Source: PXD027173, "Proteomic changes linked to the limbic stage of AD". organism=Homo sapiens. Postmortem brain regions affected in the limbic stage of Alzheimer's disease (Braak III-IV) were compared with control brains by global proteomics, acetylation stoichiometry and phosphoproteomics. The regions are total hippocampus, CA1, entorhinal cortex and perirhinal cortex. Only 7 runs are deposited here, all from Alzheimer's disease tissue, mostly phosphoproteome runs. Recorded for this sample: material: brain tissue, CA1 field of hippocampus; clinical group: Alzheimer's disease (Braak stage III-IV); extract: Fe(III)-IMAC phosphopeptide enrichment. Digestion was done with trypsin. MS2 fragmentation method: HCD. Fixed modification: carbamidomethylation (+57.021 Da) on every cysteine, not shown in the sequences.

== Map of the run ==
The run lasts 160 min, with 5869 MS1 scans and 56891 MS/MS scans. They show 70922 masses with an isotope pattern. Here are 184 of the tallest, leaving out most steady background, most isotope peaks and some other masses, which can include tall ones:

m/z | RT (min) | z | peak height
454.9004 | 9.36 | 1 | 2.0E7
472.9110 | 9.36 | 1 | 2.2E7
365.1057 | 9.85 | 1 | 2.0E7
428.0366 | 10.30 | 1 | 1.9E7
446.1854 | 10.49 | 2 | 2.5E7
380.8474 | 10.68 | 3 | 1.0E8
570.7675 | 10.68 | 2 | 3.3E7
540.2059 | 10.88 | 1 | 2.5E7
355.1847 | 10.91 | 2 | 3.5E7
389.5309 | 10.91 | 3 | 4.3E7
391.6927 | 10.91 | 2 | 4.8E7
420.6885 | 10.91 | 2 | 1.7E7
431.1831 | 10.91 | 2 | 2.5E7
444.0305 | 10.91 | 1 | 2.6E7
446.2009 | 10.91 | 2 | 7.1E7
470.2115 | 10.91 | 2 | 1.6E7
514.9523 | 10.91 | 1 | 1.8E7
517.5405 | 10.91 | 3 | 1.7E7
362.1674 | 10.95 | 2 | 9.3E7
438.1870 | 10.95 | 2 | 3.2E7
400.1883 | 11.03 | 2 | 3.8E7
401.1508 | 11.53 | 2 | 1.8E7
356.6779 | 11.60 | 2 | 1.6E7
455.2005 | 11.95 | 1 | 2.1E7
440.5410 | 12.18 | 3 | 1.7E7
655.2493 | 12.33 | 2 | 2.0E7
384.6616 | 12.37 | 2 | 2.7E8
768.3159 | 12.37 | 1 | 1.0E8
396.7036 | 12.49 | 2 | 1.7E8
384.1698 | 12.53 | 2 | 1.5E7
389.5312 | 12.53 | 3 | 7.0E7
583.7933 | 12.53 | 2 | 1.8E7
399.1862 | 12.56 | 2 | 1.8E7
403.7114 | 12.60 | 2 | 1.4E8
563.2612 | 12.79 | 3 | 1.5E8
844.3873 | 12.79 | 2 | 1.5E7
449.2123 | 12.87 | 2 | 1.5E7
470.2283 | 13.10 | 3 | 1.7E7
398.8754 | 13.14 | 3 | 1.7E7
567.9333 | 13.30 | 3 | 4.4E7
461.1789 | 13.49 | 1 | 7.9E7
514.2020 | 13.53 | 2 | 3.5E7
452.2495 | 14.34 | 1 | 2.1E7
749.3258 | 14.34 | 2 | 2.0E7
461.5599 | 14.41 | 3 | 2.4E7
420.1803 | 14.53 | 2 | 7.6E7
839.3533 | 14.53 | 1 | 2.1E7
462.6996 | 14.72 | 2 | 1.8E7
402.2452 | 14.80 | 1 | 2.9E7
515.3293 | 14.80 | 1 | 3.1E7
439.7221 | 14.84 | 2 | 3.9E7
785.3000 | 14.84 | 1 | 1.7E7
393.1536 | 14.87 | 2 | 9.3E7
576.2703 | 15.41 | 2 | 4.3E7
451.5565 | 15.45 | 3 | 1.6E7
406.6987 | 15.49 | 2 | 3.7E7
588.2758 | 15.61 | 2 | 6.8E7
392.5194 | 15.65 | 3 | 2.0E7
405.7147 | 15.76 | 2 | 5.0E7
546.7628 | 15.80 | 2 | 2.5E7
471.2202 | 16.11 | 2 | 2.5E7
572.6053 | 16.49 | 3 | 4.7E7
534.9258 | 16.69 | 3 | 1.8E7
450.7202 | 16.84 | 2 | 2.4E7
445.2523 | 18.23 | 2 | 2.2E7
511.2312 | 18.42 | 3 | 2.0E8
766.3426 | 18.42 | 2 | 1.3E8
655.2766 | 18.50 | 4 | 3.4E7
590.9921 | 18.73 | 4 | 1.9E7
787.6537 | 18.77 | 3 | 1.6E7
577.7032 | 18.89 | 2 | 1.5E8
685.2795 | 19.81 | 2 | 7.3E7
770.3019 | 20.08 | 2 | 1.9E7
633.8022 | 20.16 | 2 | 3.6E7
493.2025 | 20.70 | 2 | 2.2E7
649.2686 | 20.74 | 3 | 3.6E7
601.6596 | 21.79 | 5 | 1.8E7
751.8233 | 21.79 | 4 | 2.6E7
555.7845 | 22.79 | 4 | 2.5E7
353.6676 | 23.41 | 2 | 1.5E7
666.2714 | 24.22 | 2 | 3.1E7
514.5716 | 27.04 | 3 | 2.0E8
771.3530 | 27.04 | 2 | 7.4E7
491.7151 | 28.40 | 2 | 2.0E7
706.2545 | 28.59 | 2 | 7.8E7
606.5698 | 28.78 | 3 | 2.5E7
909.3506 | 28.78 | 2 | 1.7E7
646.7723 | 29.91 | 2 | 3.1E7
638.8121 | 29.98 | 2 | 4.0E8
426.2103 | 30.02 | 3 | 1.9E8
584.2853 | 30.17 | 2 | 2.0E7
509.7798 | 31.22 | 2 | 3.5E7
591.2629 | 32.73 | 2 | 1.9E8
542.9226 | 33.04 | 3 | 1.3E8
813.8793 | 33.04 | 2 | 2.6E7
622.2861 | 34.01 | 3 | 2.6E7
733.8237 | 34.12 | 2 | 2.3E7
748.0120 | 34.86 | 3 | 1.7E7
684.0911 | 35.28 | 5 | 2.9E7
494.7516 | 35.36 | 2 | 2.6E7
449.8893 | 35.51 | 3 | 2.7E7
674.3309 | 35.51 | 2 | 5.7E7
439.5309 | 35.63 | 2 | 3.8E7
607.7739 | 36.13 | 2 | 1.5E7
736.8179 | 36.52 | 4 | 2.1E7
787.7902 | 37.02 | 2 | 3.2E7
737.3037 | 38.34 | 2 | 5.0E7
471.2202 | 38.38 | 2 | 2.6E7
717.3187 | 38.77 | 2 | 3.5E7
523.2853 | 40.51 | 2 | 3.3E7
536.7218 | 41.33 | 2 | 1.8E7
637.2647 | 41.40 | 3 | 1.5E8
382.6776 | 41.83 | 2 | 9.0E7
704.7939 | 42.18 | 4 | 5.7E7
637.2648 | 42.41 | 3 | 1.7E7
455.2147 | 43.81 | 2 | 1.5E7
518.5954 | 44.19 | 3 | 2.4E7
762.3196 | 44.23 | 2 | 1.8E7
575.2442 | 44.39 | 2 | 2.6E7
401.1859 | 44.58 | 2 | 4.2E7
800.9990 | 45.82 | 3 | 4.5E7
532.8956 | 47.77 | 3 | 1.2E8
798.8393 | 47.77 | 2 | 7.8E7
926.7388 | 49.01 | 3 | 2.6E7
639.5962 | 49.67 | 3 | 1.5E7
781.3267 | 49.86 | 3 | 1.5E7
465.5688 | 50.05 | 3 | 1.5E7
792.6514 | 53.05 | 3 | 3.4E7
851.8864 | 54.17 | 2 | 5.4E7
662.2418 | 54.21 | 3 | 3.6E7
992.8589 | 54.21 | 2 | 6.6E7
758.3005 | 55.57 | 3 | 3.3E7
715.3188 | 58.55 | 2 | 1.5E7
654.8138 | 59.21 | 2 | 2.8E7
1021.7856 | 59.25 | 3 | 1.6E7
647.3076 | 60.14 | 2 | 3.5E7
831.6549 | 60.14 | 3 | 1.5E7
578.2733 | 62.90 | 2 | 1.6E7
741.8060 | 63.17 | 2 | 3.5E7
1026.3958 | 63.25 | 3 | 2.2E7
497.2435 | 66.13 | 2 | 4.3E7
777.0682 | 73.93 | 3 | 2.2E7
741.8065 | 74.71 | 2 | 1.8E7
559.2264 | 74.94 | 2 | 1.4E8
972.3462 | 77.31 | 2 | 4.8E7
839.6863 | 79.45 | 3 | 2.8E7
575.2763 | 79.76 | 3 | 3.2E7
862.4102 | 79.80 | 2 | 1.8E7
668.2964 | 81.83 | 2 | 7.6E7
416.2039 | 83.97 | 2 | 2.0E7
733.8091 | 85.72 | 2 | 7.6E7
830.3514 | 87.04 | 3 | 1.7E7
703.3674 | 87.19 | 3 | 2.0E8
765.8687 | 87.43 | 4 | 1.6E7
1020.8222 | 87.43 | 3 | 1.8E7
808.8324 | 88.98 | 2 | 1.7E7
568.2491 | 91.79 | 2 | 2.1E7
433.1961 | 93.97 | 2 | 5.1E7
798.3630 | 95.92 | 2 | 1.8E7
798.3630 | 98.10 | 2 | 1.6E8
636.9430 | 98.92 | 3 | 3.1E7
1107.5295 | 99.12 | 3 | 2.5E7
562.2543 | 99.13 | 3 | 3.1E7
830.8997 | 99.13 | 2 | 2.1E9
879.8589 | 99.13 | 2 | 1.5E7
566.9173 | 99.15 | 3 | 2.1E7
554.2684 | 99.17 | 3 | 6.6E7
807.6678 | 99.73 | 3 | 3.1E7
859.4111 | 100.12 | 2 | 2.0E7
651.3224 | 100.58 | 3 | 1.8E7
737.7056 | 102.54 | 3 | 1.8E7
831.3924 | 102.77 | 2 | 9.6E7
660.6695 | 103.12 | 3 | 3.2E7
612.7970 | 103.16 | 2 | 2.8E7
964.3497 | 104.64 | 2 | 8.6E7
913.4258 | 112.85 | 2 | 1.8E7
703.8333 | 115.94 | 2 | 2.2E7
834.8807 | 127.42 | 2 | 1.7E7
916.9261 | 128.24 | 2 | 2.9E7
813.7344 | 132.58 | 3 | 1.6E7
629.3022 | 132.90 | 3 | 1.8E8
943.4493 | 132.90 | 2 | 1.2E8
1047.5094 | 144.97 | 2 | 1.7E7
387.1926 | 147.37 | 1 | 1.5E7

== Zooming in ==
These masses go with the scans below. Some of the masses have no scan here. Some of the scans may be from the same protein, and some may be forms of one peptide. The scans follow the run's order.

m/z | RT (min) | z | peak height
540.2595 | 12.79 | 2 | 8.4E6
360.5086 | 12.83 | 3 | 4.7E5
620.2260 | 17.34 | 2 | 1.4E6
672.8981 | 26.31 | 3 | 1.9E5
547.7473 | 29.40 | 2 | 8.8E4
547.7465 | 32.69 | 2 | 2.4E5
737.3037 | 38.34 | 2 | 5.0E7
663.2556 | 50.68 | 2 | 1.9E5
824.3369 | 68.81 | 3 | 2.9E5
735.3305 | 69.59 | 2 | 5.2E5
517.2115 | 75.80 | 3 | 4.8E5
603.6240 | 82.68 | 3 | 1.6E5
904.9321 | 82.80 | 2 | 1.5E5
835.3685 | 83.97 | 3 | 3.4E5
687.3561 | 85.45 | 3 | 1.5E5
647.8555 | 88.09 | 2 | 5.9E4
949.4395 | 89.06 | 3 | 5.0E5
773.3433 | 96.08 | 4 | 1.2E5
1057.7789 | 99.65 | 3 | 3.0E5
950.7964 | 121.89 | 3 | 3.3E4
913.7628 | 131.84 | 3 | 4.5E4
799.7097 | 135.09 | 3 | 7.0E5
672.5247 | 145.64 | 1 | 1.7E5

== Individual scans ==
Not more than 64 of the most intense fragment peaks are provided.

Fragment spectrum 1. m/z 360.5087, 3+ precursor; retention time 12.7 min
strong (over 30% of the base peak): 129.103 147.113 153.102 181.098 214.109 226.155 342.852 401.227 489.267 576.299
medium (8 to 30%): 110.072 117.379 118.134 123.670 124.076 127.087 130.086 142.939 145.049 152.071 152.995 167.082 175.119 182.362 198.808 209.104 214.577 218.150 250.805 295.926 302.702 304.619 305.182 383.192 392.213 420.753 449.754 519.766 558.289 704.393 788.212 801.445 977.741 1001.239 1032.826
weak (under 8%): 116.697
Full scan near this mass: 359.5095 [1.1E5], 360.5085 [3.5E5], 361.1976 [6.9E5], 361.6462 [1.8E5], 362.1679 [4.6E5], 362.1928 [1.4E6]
Possible peptides:
#1 T[Phospho]PPKSPSSAK (0.99)
Identified fragments: 147.113 = y1+, 218.150 = y2+, 305.182 = y3+, 392.213 = y4+, 489.267 = y5+, 576.299 = y6+, 704.393 = y7+, 801.445 = y8+, 401.227 = y8++, 449.754 = y9++, 129.103 = y1-H2O+, 130.086 = y1-NH3+, 558.289 = y6-H2O+, 181.098 = b2-H3PO4+

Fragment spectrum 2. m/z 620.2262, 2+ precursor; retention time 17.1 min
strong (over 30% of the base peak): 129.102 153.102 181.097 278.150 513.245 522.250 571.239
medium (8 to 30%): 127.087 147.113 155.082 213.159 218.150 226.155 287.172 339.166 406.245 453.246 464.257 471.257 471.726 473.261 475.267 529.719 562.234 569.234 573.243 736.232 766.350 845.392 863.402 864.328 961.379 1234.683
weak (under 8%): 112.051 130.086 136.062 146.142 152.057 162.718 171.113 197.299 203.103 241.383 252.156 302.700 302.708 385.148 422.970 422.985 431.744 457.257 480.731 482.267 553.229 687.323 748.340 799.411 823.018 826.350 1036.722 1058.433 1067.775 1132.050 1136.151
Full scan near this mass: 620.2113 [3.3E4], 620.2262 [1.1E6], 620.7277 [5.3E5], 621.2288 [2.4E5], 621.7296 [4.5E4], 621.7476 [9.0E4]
Against scan 1, this peptide measures about 159.93 Da heavier. Recurring here: scan 1's y1+ and y2+. Shifted by that mass, divided by the ion's charge: scan 1's y6+ to 736.232, y7+ to 864.328, y8+ to 961.379, y9++ to 529.719.
Possible peptides:
#1 T[Phospho]PPKS[Phospho]PSS[Phospho]AK (0.95)
Identified fragments: 147.113 = y1+, 218.150 = y2+, 385.148 = y3+, 569.234 = y5+, 736.232 = y6+, 864.328 = y7+, 961.379 = y8+, 1058.433 = y9+, 529.719 = y9++, 129.102 = y1-H2O+, 130.086 = y1-NH3+, 287.172 = y3-H3PO4+, 471.257 = y5-H3PO4+, 766.350 = y7-H3PO4+, 863.402 = y8-H3PO4+, 480.731 = y9-H3PO4++, 181.097 = b2-H3PO4+, 278.150 = b3-H3PO4+, 406.245 = b4-H3PO4+, 573.243 = b5-H3PO4+, 571.239 = parent-H3PO4++

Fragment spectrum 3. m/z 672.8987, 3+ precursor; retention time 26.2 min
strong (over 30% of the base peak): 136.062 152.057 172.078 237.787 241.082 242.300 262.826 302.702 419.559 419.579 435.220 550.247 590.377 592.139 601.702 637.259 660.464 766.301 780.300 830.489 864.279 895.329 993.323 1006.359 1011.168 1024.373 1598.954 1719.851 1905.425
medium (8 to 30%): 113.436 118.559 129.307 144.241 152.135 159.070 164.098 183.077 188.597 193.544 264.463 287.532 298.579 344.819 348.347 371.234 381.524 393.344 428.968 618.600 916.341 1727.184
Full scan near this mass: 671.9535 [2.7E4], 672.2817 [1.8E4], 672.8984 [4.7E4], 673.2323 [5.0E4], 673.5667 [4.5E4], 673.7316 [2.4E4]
Possible peptides:
#1 HS[Phospho]LDSDEEEDDDDGGSSK (0.65)
#2 HSLDS[Phospho]DEEEDDDDGGSSK (0.25)
Localization is not certain.
Identified fragments under the best match: 435.220 = y5+, 550.247 = y6+, 780.300 = y8+, 895.329 = y9+, 1024.373 = y10+, 864.279 = b7+, 993.323 = b8+, 1006.359 = y10-H2O+, 637.259 = b6-H3PO4+, 766.301 = b7-H3PO4+

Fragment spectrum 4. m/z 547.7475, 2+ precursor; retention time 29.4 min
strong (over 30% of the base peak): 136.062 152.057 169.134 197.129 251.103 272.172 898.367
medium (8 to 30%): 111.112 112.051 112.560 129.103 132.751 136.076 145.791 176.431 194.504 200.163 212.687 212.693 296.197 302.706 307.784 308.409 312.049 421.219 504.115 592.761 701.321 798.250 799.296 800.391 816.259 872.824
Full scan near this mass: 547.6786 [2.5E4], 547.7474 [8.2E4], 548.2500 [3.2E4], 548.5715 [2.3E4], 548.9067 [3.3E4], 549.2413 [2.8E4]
Possible peptides:
#1 PVVSGDTS[Phospho]PR (0.55)
#2 PVVS[Phospho]GDTSPR (0.05)
Localization is not certain.
Identified fragments under the best match: 272.172 = y2+, 799.296 = y7+, 898.367 = y8+, 197.129 = b2+, 296.197 = b3+, 701.321 = y7-H3PO4+, 800.391 = y8-H3PO4+, 169.134 = a2+

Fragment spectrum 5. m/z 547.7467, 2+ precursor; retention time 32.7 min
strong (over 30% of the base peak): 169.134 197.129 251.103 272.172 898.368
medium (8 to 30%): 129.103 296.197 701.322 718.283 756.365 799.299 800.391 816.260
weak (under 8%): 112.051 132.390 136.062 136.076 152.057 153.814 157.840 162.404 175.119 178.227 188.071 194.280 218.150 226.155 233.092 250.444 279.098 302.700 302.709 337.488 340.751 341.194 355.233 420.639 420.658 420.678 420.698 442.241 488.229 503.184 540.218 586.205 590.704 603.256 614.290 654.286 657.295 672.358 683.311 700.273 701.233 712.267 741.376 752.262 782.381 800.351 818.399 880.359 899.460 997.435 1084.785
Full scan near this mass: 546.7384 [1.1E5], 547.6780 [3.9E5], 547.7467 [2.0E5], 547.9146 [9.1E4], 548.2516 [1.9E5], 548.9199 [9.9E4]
Possible peptides:
#1 PVVSGDTS[Phospho]PR (0.95)
Identified fragments: 175.119 = y1+, 272.172 = y2+, 540.218 = y4+, 712.267 = y6+, 799.299 = y7+, 898.368 = y8+, 997.435 = y9+, 197.129 = b2+, 296.197 = b3+, 341.194 = y3-H3PO4+, 442.241 = y4-H3PO4+, 614.290 = y6-H3PO4+, 701.322 = y7-H3PO4+, 800.391 = y8-H3PO4+, 880.359 = y8-H2O+, 899.460 = y9-H3PO4+, 169.134 = a2+

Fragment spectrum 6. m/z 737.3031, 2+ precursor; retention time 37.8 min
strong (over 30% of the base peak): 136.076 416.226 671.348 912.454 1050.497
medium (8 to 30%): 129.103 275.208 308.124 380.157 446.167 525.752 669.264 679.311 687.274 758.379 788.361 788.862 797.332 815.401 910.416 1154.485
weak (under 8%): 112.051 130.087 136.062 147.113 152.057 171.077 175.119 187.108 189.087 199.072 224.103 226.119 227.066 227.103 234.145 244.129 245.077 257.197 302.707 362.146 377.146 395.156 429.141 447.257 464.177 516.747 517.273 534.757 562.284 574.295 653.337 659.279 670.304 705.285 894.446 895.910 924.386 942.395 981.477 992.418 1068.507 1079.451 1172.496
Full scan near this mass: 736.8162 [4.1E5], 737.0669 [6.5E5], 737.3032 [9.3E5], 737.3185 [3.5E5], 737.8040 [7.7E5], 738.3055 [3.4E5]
Possible peptides:
#1 SGYSS[Phospho]PGSPGTPGSR (0.99)
Identified fragments: 175.119 = y1+, 416.226 = y4+, 517.273 = y5+, 574.295 = y6+, 671.348 = y7+, 758.379 = y8+, 815.401 = y9+, 912.454 = y10+, 1079.451 = y11+, 308.124 = b3+, 395.156 = b4+, 653.337 = y7-H2O+, 894.446 = y10-H2O+, 981.477 = y11-H3PO4+, 1068.507 = y12-H3PO4+, 534.757 = y12-H3PO4++, 377.146 = b4-H2O+, 464.177 = b5-H3PO4+, 705.285 = b8-H3PO4+, 136.076 = imm Y

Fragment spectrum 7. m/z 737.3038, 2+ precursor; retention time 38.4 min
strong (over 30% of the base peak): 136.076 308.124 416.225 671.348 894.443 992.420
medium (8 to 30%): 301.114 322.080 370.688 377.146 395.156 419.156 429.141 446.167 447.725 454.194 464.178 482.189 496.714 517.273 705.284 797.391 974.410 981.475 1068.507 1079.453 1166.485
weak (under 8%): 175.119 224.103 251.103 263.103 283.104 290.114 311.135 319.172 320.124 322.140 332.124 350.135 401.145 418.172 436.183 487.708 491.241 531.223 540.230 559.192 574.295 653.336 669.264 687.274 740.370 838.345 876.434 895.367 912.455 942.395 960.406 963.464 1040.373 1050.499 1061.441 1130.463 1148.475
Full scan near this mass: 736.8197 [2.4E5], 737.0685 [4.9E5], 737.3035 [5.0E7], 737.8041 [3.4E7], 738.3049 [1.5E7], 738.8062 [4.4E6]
Same precursor as scan 6. A modification may sit on another residue here, which would move the fragments between the two sites. Recurring here: scan 6's b3+, b4+, y1+, y4+, y5+, y6+, y7+ and y11+.
Possible peptides:
#1 SGYSSPGS[Phospho]PGTPGSR (0.99)
Identified fragments: 175.119 = y1+, 319.172 = y3+, 416.225 = y4+, 517.273 = y5+, 574.295 = y6+, 671.348 = y7+, 838.345 = y8+, 895.367 = y9+, 992.420 = y10+, 496.714 = y10++, 1079.453 = y11+, 540.230 = y11++, 1166.485 = y12+, 308.124 = b3+, 395.156 = b4+, 482.189 = b5+, 653.336 = y7-H2O+, 740.370 = y8-H3PO4+, 370.688 = y8-H3PO4++, 797.391 = y9-H3PO4+, 894.443 = y10-H3PO4+, 974.410 = y10-H2O+, 447.725 = y10-H3PO4++, 487.708 = y10-H2O++, 981.475 = y11-H3PO4+, 1061.441 = y11-H2O+, 491.241 = y11-H3PO4++, 531.223 = y11-H2O++, 1068.507 = y12-H3PO4+, 1148.475 = y12-H2O+, 290.114 = b3-H2O+, 377.146 = b4-H2O+, 464.178 = b5-H2O+, 705.284 = b8-H3PO4+, 960.406 = b11-H3PO4+, 1040.373 = b11-H2O+, 454.194 = a5+, 251.103 = internal YS, 322.080 = internal PGS[Phospho], 136.076 = imm Y

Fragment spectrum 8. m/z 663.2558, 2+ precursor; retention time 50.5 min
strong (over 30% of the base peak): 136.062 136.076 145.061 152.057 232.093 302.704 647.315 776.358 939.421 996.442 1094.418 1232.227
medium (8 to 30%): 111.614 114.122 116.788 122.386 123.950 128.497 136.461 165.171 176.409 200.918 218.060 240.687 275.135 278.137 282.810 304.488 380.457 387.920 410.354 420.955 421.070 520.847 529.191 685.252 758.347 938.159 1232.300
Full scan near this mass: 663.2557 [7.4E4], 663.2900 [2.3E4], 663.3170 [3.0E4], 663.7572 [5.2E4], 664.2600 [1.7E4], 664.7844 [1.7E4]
Possible peptides:
#1 SGSGYEGSTS[Phospho]WK (0.45)
#2 SGSGYEGS[Phospho]TSWK (0.35)
#3 SGSGYEGST[Phospho]SWK (0.10)
Localization is not certain.
Identified fragments under the best match: 1094.418 = y9+, 145.061 = b2+, 232.093 = b3+, 647.315 = y6-H3PO4+, 776.358 = y7-H3PO4+, 939.421 = y8-H3PO4+, 996.442 = y9-H3PO4+, 136.076 = imm Y

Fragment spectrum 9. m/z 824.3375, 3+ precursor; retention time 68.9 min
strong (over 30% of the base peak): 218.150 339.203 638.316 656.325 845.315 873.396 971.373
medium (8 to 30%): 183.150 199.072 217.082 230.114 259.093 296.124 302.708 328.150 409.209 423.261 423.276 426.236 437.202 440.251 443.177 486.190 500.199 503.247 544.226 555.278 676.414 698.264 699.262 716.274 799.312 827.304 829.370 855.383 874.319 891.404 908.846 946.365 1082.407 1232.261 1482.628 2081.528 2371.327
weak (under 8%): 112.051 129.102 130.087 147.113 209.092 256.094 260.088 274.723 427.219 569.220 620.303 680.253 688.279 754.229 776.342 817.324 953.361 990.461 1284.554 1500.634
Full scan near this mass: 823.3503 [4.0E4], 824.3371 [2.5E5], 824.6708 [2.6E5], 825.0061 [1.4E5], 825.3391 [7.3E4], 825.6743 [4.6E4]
Possible peptides:
#1 ESPLQTPTEDGSEEPGSETS[Phospho]DAK (0.50)
#2 ESPLQTPTEDGSEEPGSET[Phospho]SDAK (0.40)
Localization is not certain.
Identified fragments under the best match: 147.113 = y1+, 218.150 = y2+, 874.319 = y8+, 971.373 = y9+, 486.190 = y9++, 217.082 = b2+, 427.219 = b4+, 555.278 = b5+, 656.325 = b6+, 1500.634 = b14+, 129.102 = y1-H2O+, 130.087 = y1-NH3+, 503.247 = y5-H3PO4+, 776.342 = y8-H3PO4+, 873.396 = y9-H3PO4+, 953.361 = y9-H2O+, 437.202 = y9-H3PO4++, 1082.407 = y10-H2O+, 199.072 = b2-H2O+, 296.124 = b3-H2O+, 409.209 = b4-H2O+, 638.316 = b6-H2O+, 1482.628 = b14-H2O+, 230.114 = internal QT, 259.093 = internal EE, 260.088 = internal DGS, 328.150 = internal PTE, 339.203 = internal PLQ, 426.236 = internal SPLQ, 440.251 = internal PLQT, 443.177 = internal PTED, 500.199 = internal PTEDG

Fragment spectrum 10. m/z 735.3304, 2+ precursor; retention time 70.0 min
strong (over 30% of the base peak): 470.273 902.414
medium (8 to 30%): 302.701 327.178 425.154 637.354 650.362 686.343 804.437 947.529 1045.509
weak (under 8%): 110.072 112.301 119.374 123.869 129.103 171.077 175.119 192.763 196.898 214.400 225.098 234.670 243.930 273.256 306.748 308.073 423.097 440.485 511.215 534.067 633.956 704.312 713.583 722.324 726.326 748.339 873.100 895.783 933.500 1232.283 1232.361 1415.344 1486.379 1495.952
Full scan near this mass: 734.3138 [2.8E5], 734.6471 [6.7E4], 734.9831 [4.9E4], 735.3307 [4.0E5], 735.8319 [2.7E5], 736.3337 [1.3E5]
Possible peptides:
#1 SRT[Phospho]PSLPT[Phospho]PPTR (0.55)
#2 S[Phospho]RTPSLPT[Phospho]PPTR (0.30)
Localization is not certain.
Identified fragments under the best match: 175.119 = y1+, 470.273 = y4+, 748.339 = y6+, 1045.509 = y9+, 425.154 = b3+, 722.324 = b6+, 650.362 = y6-H3PO4+, 947.529 = y9-H3PO4+, 327.178 = b3-H3PO4+, 704.312 = b6-H2O+, 902.414 = b8-H3PO4+, 686.343 = parent-H3PO4++, 726.326 = parent-H2O++

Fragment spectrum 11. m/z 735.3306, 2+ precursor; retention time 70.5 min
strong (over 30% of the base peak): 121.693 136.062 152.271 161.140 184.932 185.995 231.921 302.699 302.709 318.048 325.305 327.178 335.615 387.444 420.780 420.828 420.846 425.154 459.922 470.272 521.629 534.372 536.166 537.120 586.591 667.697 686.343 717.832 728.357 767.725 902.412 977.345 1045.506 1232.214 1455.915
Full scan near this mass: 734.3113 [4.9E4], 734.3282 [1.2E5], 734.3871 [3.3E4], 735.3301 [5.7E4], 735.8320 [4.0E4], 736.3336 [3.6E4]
Possible peptides:
#1 SRT[Phospho]PSLPT[Phospho]PPTR (0.40)
#2 S[Phospho]RTPSLPT[Phospho]PPTR (0.15)
#3 SRT[Phospho]PS[Phospho]LPTPPTR (0.05)
Localization is not certain.
Identified fragments under the best match: 470.272 = y4+, 1045.506 = y9+, 425.154 = b3+, 327.178 = b3-H3PO4+, 902.412 = b8-H3PO4+, 686.343 = parent-H3PO4++

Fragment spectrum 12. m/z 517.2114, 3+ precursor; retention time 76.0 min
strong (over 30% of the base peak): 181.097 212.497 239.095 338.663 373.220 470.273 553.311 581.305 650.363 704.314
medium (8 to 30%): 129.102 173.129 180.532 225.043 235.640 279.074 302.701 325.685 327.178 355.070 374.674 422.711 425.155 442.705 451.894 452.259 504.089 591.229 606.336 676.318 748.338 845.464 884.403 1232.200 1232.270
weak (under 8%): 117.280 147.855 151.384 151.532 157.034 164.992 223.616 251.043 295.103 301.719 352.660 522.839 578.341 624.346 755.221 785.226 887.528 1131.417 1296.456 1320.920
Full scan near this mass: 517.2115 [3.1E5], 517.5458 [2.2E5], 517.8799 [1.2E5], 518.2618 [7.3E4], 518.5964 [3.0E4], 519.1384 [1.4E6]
Possible peptides:
#1 S[Phospho]RTPS[Phospho]LPT[Phospho]PPTR (0.65)
#2 SRT[Phospho]PS[Phospho]LPT[Phospho]PPTR (0.35)
Localization is not certain.
Identified fragments under the best match: 373.220 = y3+, 470.273 = y4+, 235.640 = y4++, 748.338 = y6+, 374.674 = y6++, 425.155 = b3+, 452.259 = y4-H2O+, 553.311 = y5-H3PO4+, 650.363 = y6-H3PO4+, 325.685 = y6-H3PO4++, 327.178 = b3-H3PO4+, 591.229 = b5-H3PO4+, 704.314 = b6-H3PO4+, 352.660 = b6-H3PO4++, 279.074 = internal PT[Phospho]

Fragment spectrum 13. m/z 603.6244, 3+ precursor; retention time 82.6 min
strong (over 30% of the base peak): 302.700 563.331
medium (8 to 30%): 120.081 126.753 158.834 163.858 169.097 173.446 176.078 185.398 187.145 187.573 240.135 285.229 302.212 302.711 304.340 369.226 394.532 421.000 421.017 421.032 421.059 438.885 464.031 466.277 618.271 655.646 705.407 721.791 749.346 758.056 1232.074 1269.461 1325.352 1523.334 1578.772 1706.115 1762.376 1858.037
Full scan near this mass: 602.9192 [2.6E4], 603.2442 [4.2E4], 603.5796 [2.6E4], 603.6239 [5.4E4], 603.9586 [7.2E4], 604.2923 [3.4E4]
Possible peptides:
#1 TS[Phospho]PEQELPAAAAPPPPR (0.75)
#2 T[Phospho]SPEQELPAAAAPPPPR (0.15)
Localization is not certain.
Identified fragments under the best match: 369.226 = y3+, 466.277 = y4+, 563.331 = y5+, 705.407 = y7+

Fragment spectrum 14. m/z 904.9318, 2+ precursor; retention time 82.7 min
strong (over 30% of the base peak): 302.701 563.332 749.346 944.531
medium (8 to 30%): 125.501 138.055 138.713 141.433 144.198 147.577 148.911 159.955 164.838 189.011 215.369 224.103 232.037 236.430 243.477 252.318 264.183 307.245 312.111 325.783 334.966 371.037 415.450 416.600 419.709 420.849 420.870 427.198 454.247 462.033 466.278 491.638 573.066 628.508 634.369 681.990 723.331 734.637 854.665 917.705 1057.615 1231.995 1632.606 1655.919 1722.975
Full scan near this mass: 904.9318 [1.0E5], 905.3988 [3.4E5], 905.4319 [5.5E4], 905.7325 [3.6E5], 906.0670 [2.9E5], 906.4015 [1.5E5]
Possible peptides:
#1 TS[Phospho]PEQELPAAAAPPPPR (0.70)
#2 T[Phospho]SPEQELPAAAAPPPPR (0.15)
Localization is not certain.
Identified fragments under the best match: 466.278 = y4+, 563.332 = y5+, 634.369 = y6+, 944.531 = y10+, 1057.615 = y11+

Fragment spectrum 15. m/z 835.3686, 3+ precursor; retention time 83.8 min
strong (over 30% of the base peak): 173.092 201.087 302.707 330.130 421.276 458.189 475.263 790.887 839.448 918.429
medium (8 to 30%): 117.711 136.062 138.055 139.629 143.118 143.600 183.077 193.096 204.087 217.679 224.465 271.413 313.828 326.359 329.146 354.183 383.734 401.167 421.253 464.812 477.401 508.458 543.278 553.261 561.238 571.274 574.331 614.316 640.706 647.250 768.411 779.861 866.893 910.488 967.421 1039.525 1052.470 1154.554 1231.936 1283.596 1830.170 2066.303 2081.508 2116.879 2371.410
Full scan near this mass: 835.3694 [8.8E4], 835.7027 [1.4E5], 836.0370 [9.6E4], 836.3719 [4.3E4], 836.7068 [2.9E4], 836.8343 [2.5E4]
Possible peptides:
#1 AEEAGIGDT[Phospho]PSLEDEAAGHVTQAR (0.98)
Identified fragments: 475.263 = y4+, 574.331 = y5+, 768.411 = y7+, 839.448 = y8+, 910.488 = y9+, 1039.525 = y10+, 1154.554 = y11+, 1283.596 = y12+, 790.887 = y15++, 967.421 = y18++, 1052.470 = y20++, 201.087 = b2+, 330.130 = b3+, 401.167 = b4+, 458.189 = b5+, 571.274 = b6+, 918.429 = y18-H3PO4++, 183.077 = b2-H2O+, 553.261 = b6-H2O+, 173.092 = a2+, 543.278 = a6+, 329.146 = internal EAAG

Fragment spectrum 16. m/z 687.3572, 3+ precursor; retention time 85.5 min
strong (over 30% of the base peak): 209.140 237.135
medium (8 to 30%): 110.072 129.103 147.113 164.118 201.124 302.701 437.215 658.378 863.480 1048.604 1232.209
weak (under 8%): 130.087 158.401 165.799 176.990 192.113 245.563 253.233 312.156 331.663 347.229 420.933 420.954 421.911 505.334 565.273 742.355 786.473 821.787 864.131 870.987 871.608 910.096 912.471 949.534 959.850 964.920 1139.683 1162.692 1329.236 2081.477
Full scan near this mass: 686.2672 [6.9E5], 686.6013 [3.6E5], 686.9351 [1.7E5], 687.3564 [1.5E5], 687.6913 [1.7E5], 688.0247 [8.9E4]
Possible peptides:
#1 HVPGGGS[Phospho]VQIVYKPVDLSK (0.90)
Identified fragments: 147.113 = y1+, 347.229 = y3+, 658.378 = y6+, 786.473 = y7+, 949.534 = y8+, 1048.604 = y9+, 912.471 = y17++, 237.135 = b2+, 129.103 = y1-H2O+, 130.087 = y1-NH3+, 863.480 = y17-H3PO4++, 209.140 = a2+, 201.124 = internal LS, 312.156 = internal PVD, 110.072 = imm H

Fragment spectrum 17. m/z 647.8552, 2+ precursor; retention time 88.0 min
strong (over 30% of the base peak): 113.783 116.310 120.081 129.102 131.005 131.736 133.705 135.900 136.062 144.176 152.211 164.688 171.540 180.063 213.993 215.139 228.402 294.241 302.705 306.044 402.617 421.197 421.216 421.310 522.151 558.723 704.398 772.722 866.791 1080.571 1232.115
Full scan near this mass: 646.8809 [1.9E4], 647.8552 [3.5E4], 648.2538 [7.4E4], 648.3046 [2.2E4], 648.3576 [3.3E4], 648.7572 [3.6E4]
Possible peptides:
#1 ITVNYPPYISK (0.60)
Identified fragments: 704.398 = y6+, 1080.571 = y9+, 215.139 = b2+, 129.102 = y1-H2O+

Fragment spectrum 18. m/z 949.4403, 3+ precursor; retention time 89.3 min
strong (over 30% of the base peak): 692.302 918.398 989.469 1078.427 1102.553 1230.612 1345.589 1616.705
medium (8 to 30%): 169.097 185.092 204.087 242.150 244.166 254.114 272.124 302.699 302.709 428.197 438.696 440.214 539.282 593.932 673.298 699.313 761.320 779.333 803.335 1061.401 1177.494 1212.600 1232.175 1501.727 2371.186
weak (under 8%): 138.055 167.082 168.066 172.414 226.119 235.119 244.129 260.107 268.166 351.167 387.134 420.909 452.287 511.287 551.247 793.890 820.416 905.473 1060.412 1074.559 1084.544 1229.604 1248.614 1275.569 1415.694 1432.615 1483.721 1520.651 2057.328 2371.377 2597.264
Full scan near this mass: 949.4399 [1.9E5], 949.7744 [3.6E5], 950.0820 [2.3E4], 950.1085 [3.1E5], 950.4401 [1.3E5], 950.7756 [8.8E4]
Possible peptides:
#1 HPTPGSSDPLIQPSSPAVCPEPPSS[Phospho]PK (0.80)
#2 HPTPGSSDPLIQPSSPAVCPEPPS[Phospho]SPK (0.20)
Localization is not certain.
Identified fragments under the best match: 244.166 = y2+, 692.302 = y6+, 918.398 = y8+, 1078.427 = y9+, 1177.494 = y10+, 1345.589 = y12+, 673.298 = y12++, 1432.615 = y13+, 1616.705 = y15+, 235.119 = b2+, 779.333 = b8+, 438.696 = b9++, 989.469 = b10+, 1102.553 = b11+, 1230.612 = b12+, 1501.727 = b15+, 803.335 = y7-H2O+, 820.416 = y8-H3PO4+, 1060.412 = y9-H2O+, 1061.401 = y9-NH3+, 761.320 = b8-H2O+, 1084.544 = b11-H2O+, 1212.600 = b12-H2O+, 1483.721 = b15-H2O+, 1074.559 = a11+, 167.082 = internal PS-H2O, 169.097 = internal PA, 185.092 = internal PS, 226.119 = internal QP, 242.150 = internal IQ, 254.114 = internal PSS-H2O, 260.107 = internal VC, 268.166 = internal PAV, 272.124 = internal PSS, 387.134 = internal CPE, 428.197 = internal PAVC, 440.214 = internal PTPGS, 452.287 = internal PLIQ, 539.282 = internal PSSPAV

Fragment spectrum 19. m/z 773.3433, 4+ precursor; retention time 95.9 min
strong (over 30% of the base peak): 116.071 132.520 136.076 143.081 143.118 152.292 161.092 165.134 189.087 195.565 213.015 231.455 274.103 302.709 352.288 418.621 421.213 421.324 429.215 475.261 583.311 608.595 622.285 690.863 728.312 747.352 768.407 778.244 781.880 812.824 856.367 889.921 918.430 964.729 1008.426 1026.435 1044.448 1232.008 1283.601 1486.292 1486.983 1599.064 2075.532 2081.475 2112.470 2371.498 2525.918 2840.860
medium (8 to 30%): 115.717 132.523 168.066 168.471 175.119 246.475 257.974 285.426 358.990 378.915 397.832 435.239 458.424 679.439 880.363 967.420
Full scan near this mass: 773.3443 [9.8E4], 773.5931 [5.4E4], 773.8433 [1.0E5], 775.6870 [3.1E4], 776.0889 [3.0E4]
Compared with scan 15, the neutral mass is about 586.26 Da heavier. Shared peaks include scan 15's y4+, y7+, y12+ and y18++. Shifted by that mass: that scan's b5+ to 1044.448 (b11+ here).
Possible peptides:
#1 STPTAEAEEAGIGDTPS[Phospho]LEDEAAGHVTQAR (0.80)
#2 STPTAEAEEAGIGDT[Phospho]PSLEDEAAGHVTQAR (0.05)
Localization is not certain.
Identified fragments under the best match: 175.119 = y1+, 475.261 = y4+, 768.407 = y7+, 1283.601 = y12+, 967.420 = y18++, 189.087 = b2+, 1044.448 = b11+, 781.880 = y15-H3PO4++, 889.921 = y17-H3PO4++, 918.430 = y18-H3PO4++, 1026.435 = b11-H2O+, 161.092 = a2+, 274.103 = internal GDT

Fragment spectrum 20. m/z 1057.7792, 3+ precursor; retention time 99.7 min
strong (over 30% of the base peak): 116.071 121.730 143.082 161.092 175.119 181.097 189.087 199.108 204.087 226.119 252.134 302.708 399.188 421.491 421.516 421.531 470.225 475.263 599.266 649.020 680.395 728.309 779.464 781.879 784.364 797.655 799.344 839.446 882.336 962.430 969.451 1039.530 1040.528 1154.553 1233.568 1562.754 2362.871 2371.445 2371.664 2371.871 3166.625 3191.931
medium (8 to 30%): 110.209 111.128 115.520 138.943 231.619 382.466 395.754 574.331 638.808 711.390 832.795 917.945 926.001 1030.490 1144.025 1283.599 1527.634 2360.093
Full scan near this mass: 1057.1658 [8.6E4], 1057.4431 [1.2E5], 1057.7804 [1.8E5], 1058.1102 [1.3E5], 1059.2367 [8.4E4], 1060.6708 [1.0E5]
Possible peptides:
#1 STPTAEAEEAGIGDT[Phospho]PS[Phospho]LEDEAAGHVTQAR via the M+1 peak (0.55)
#2 STPT[Phospho]AEAEEAGIGDTPS[Phospho]LEDEAAGHVTQAR via the M+1 peak (0.20)
#3 ST[Phospho]PTAEAEEAGIGDTPS[Phospho]LEDEAAGHVTQAR via the M+1 peak (0.10)
#4 S[Phospho]TPTAEAEEAGIGDTPS[Phospho]LEDEAAGHVTQAR via the M+1 peak (0.05)
Localization is not certain.
Identified fragments under the best match: 175.119 = y1+, 475.263 = y4+, 574.331 = y5+, 711.390 = y6+, 839.446 = y8+, 1039.530 = y10+, 1154.553 = y11+, 1283.599 = y12+, 189.087 = b2+, 1562.754 = y15-H3PO4+, 781.879 = y15-H3PO4++, 161.092 = a2+, 1040.528 = y10+ iso1

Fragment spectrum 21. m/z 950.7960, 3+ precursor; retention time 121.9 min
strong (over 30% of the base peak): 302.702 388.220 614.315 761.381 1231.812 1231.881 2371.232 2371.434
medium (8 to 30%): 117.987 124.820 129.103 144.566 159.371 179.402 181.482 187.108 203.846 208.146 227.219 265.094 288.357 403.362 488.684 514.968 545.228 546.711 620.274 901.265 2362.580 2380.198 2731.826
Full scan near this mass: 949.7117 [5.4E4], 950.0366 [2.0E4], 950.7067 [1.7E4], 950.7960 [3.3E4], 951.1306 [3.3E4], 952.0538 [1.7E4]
Possible peptides:
#1 KVVGS[Phospho]MPTAGSAGSVPENLNLFPEPGSK (0.25)
#2 KVVGSMPTAGSAGS[Phospho]VPENLNLFPEPGSK (0.20)
#3 KVVGSMPTAGS[Phospho]AGSVPENLNLFPEPGSK (0.10)
#4 KVVGSMPT[Phospho]AGSAGSVPENLNLFPEPGSK (0.05)
Localization is not certain.
Identified fragments under the best match: 388.220 = y4+, 614.315 = y6+, 761.381 = y7+, 129.103 = y1-H2O+

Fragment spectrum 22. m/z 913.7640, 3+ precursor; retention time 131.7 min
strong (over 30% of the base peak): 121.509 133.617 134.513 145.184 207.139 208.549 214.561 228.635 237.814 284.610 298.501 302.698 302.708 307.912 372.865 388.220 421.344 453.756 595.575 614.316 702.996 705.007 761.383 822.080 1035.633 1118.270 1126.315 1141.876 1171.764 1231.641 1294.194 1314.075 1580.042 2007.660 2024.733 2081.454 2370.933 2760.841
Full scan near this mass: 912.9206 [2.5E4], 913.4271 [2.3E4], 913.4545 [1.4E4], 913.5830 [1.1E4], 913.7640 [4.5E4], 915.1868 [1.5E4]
Possible peptides:
#1 VVGS[Phospho]M[Oxidation]PTAGSAGSVPENLNLFPEPGSK via the M+1 peak (0.25)
#2 VVGSM[Oxidation]PTAGSAGS[Phospho]VPENLNLFPEPGSK via the M+1 peak (0.15)
#3 VVGSM[Oxidation]PTAGS[Phospho]AGSVPENLNLFPEPGSK via the M+1 peak (0.10)
#4 VVGSM[Oxidation]PT[Phospho]AGSAGSVPENLNLFPEPGSK via the M+1 peak (0.05)
Localization is not certain.
Identified fragments under the best match: 388.220 = y4+, 614.316 = y6+, 761.383 = y7+

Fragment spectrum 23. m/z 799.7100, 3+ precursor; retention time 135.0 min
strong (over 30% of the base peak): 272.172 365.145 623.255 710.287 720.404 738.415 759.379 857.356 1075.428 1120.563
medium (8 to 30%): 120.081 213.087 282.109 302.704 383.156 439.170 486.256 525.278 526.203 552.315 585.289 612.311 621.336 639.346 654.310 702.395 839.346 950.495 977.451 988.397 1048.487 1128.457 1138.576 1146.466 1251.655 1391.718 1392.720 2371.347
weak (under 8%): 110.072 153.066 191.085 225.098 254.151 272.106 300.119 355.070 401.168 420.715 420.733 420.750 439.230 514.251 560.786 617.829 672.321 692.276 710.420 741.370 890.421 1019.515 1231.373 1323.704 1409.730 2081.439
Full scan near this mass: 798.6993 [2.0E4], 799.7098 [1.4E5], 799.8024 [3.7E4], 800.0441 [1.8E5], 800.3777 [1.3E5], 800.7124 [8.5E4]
Possible peptides:
#1 HSTLLSVPDSTLASMFSPSS[Phospho]PR (0.98)
Identified fragments: 272.172 = y2+, 439.170 = y3+, 526.203 = y4+, 623.255 = y5+, 710.287 = y6+, 857.356 = y7+, 988.397 = y8+, 1075.428 = y9+, 1146.466 = y10+, 225.098 = b2+, 439.230 = b4+, 552.315 = b5+, 639.346 = b6+, 738.415 = b7+, 950.495 = b9+, 1138.576 = b11+, 1251.655 = b12+, 1409.730 = b14+, 525.278 = y5-H3PO4+, 612.311 = y6-H3PO4+, 692.276 = y6-H2O+, 759.379 = y7-H3PO4+, 839.346 = y7-H2O+, 890.421 = y8-H3PO4+, 977.451 = y9-H3PO4+, 1048.487 = y10-H3PO4+, 1128.457 = y10-H2O+, 621.336 = b6-H2O+, 720.404 = b7-H2O+, 1019.515 = b10-H2O+, 1120.563 = b11-H2O+, 560.786 = b11-H2O++, 1391.718 = b14-H2O+, 710.420 = a7+, 213.087 = internal PD, 282.109 = internal PDS-H2O, 300.119 = internal PDS, 401.168 = internal PDST, 514.251 = internal PDSTL, 585.289 = internal PDSTLA, 110.072 = imm H, 120.081 = imm F, 1392.720 = b14-H2O+ iso1

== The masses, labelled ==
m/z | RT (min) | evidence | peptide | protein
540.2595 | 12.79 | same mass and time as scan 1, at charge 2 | T[Phospho]PPKSPSSAK | MAPT
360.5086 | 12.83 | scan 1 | T[Phospho]PPKSPSSAK | MAPT
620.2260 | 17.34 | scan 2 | T[Phospho]PPKS[Phospho]PSS[Phospho]AK | MAPT
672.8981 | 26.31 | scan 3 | HS[Phospho]LDSDEEEDDDDGGSSK (site uncertain) | CD2BP2
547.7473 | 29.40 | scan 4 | PVVSGDTS[Phospho]PR (uncertain) | MAPT, if the peptide is right
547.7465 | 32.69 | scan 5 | PVVSGDTS[Phospho]PR | MAPT
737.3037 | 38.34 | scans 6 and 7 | SGYSSPGS[Phospho]PGTPGSR | MAPT
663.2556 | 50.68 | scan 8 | SGSGYEGSTS[Phospho]WK (site uncertain) | CLEC2L
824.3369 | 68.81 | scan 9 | ESPLQTPTEDGSEEPGSETS[Phospho]DAK (site uncertain) | MAPT
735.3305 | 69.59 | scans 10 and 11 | SRT[Phospho]PSLPT[Phospho]PPTR (site uncertain) | MAPT
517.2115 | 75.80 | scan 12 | S[Phospho]RTPS[Phospho]LPT[Phospho]PPTR (site uncertain) | MAPT
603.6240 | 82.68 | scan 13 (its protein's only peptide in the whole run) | TS[Phospho]PEQELPAAAAPPPPR (site uncertain) | SLC6A5 (rests on one peptide)
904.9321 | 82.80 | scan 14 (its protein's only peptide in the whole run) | TS[Phospho]PEQELPAAAAPPPPR (site uncertain) | SLC6A5 (rests on one peptide)
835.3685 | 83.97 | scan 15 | AEEAGIGDT[Phospho]PSLEDEAAGHVTQAR | a variant or close relative of MAPT
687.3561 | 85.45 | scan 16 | HVPGGGS[Phospho]VQIVYKPVDLSK | MAPT
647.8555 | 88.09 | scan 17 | ITVNYPPYISK (uncertain) | OPCML, if the peptide is right
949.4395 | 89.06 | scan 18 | HPTPGSSDPLIQPSSPAVCPEPPSS[Phospho]PK (site uncertain) | MAPT
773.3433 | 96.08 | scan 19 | STPTAEAEEAGIGDTPS[Phospho]LEDEAAGHVTQAR (site uncertain) | a variant or close relative of MAPT
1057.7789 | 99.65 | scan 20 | STPTAEAEEAGIGDT[Phospho]PS[Phospho]LEDEAAGHVTQAR via the M+1 peak (site uncertain) | a variant or close relative of MAPT
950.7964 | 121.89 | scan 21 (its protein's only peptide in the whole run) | KVVGS[Phospho]MPTAGSAGSVPENLNLFPEPGSK (only a guess) | SMAP2, if the peptide is right (rests on one peptide)
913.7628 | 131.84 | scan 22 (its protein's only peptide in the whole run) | VVGS[Phospho]M[Oxidation]PTAGSAGSVPENLNLFPEPGSK via the M+1 peak (only a guess) | SMAP2, if the peptide is right (rests on one peptide)
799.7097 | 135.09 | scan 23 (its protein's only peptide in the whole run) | HSTLLSVPDSTLASMFSPSS[Phospho]PR | KCTD8 (rests on one peptide)
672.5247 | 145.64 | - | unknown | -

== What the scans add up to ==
- Scans 1, 2, 5, 6, 7, 9, 10, 12, 15, 16, 18, 19 and 20: 9 peptides of Microtubule-associated protein tau (MAPT, P10636) or of its close relatives. Scans 4 and 11 may belong here too.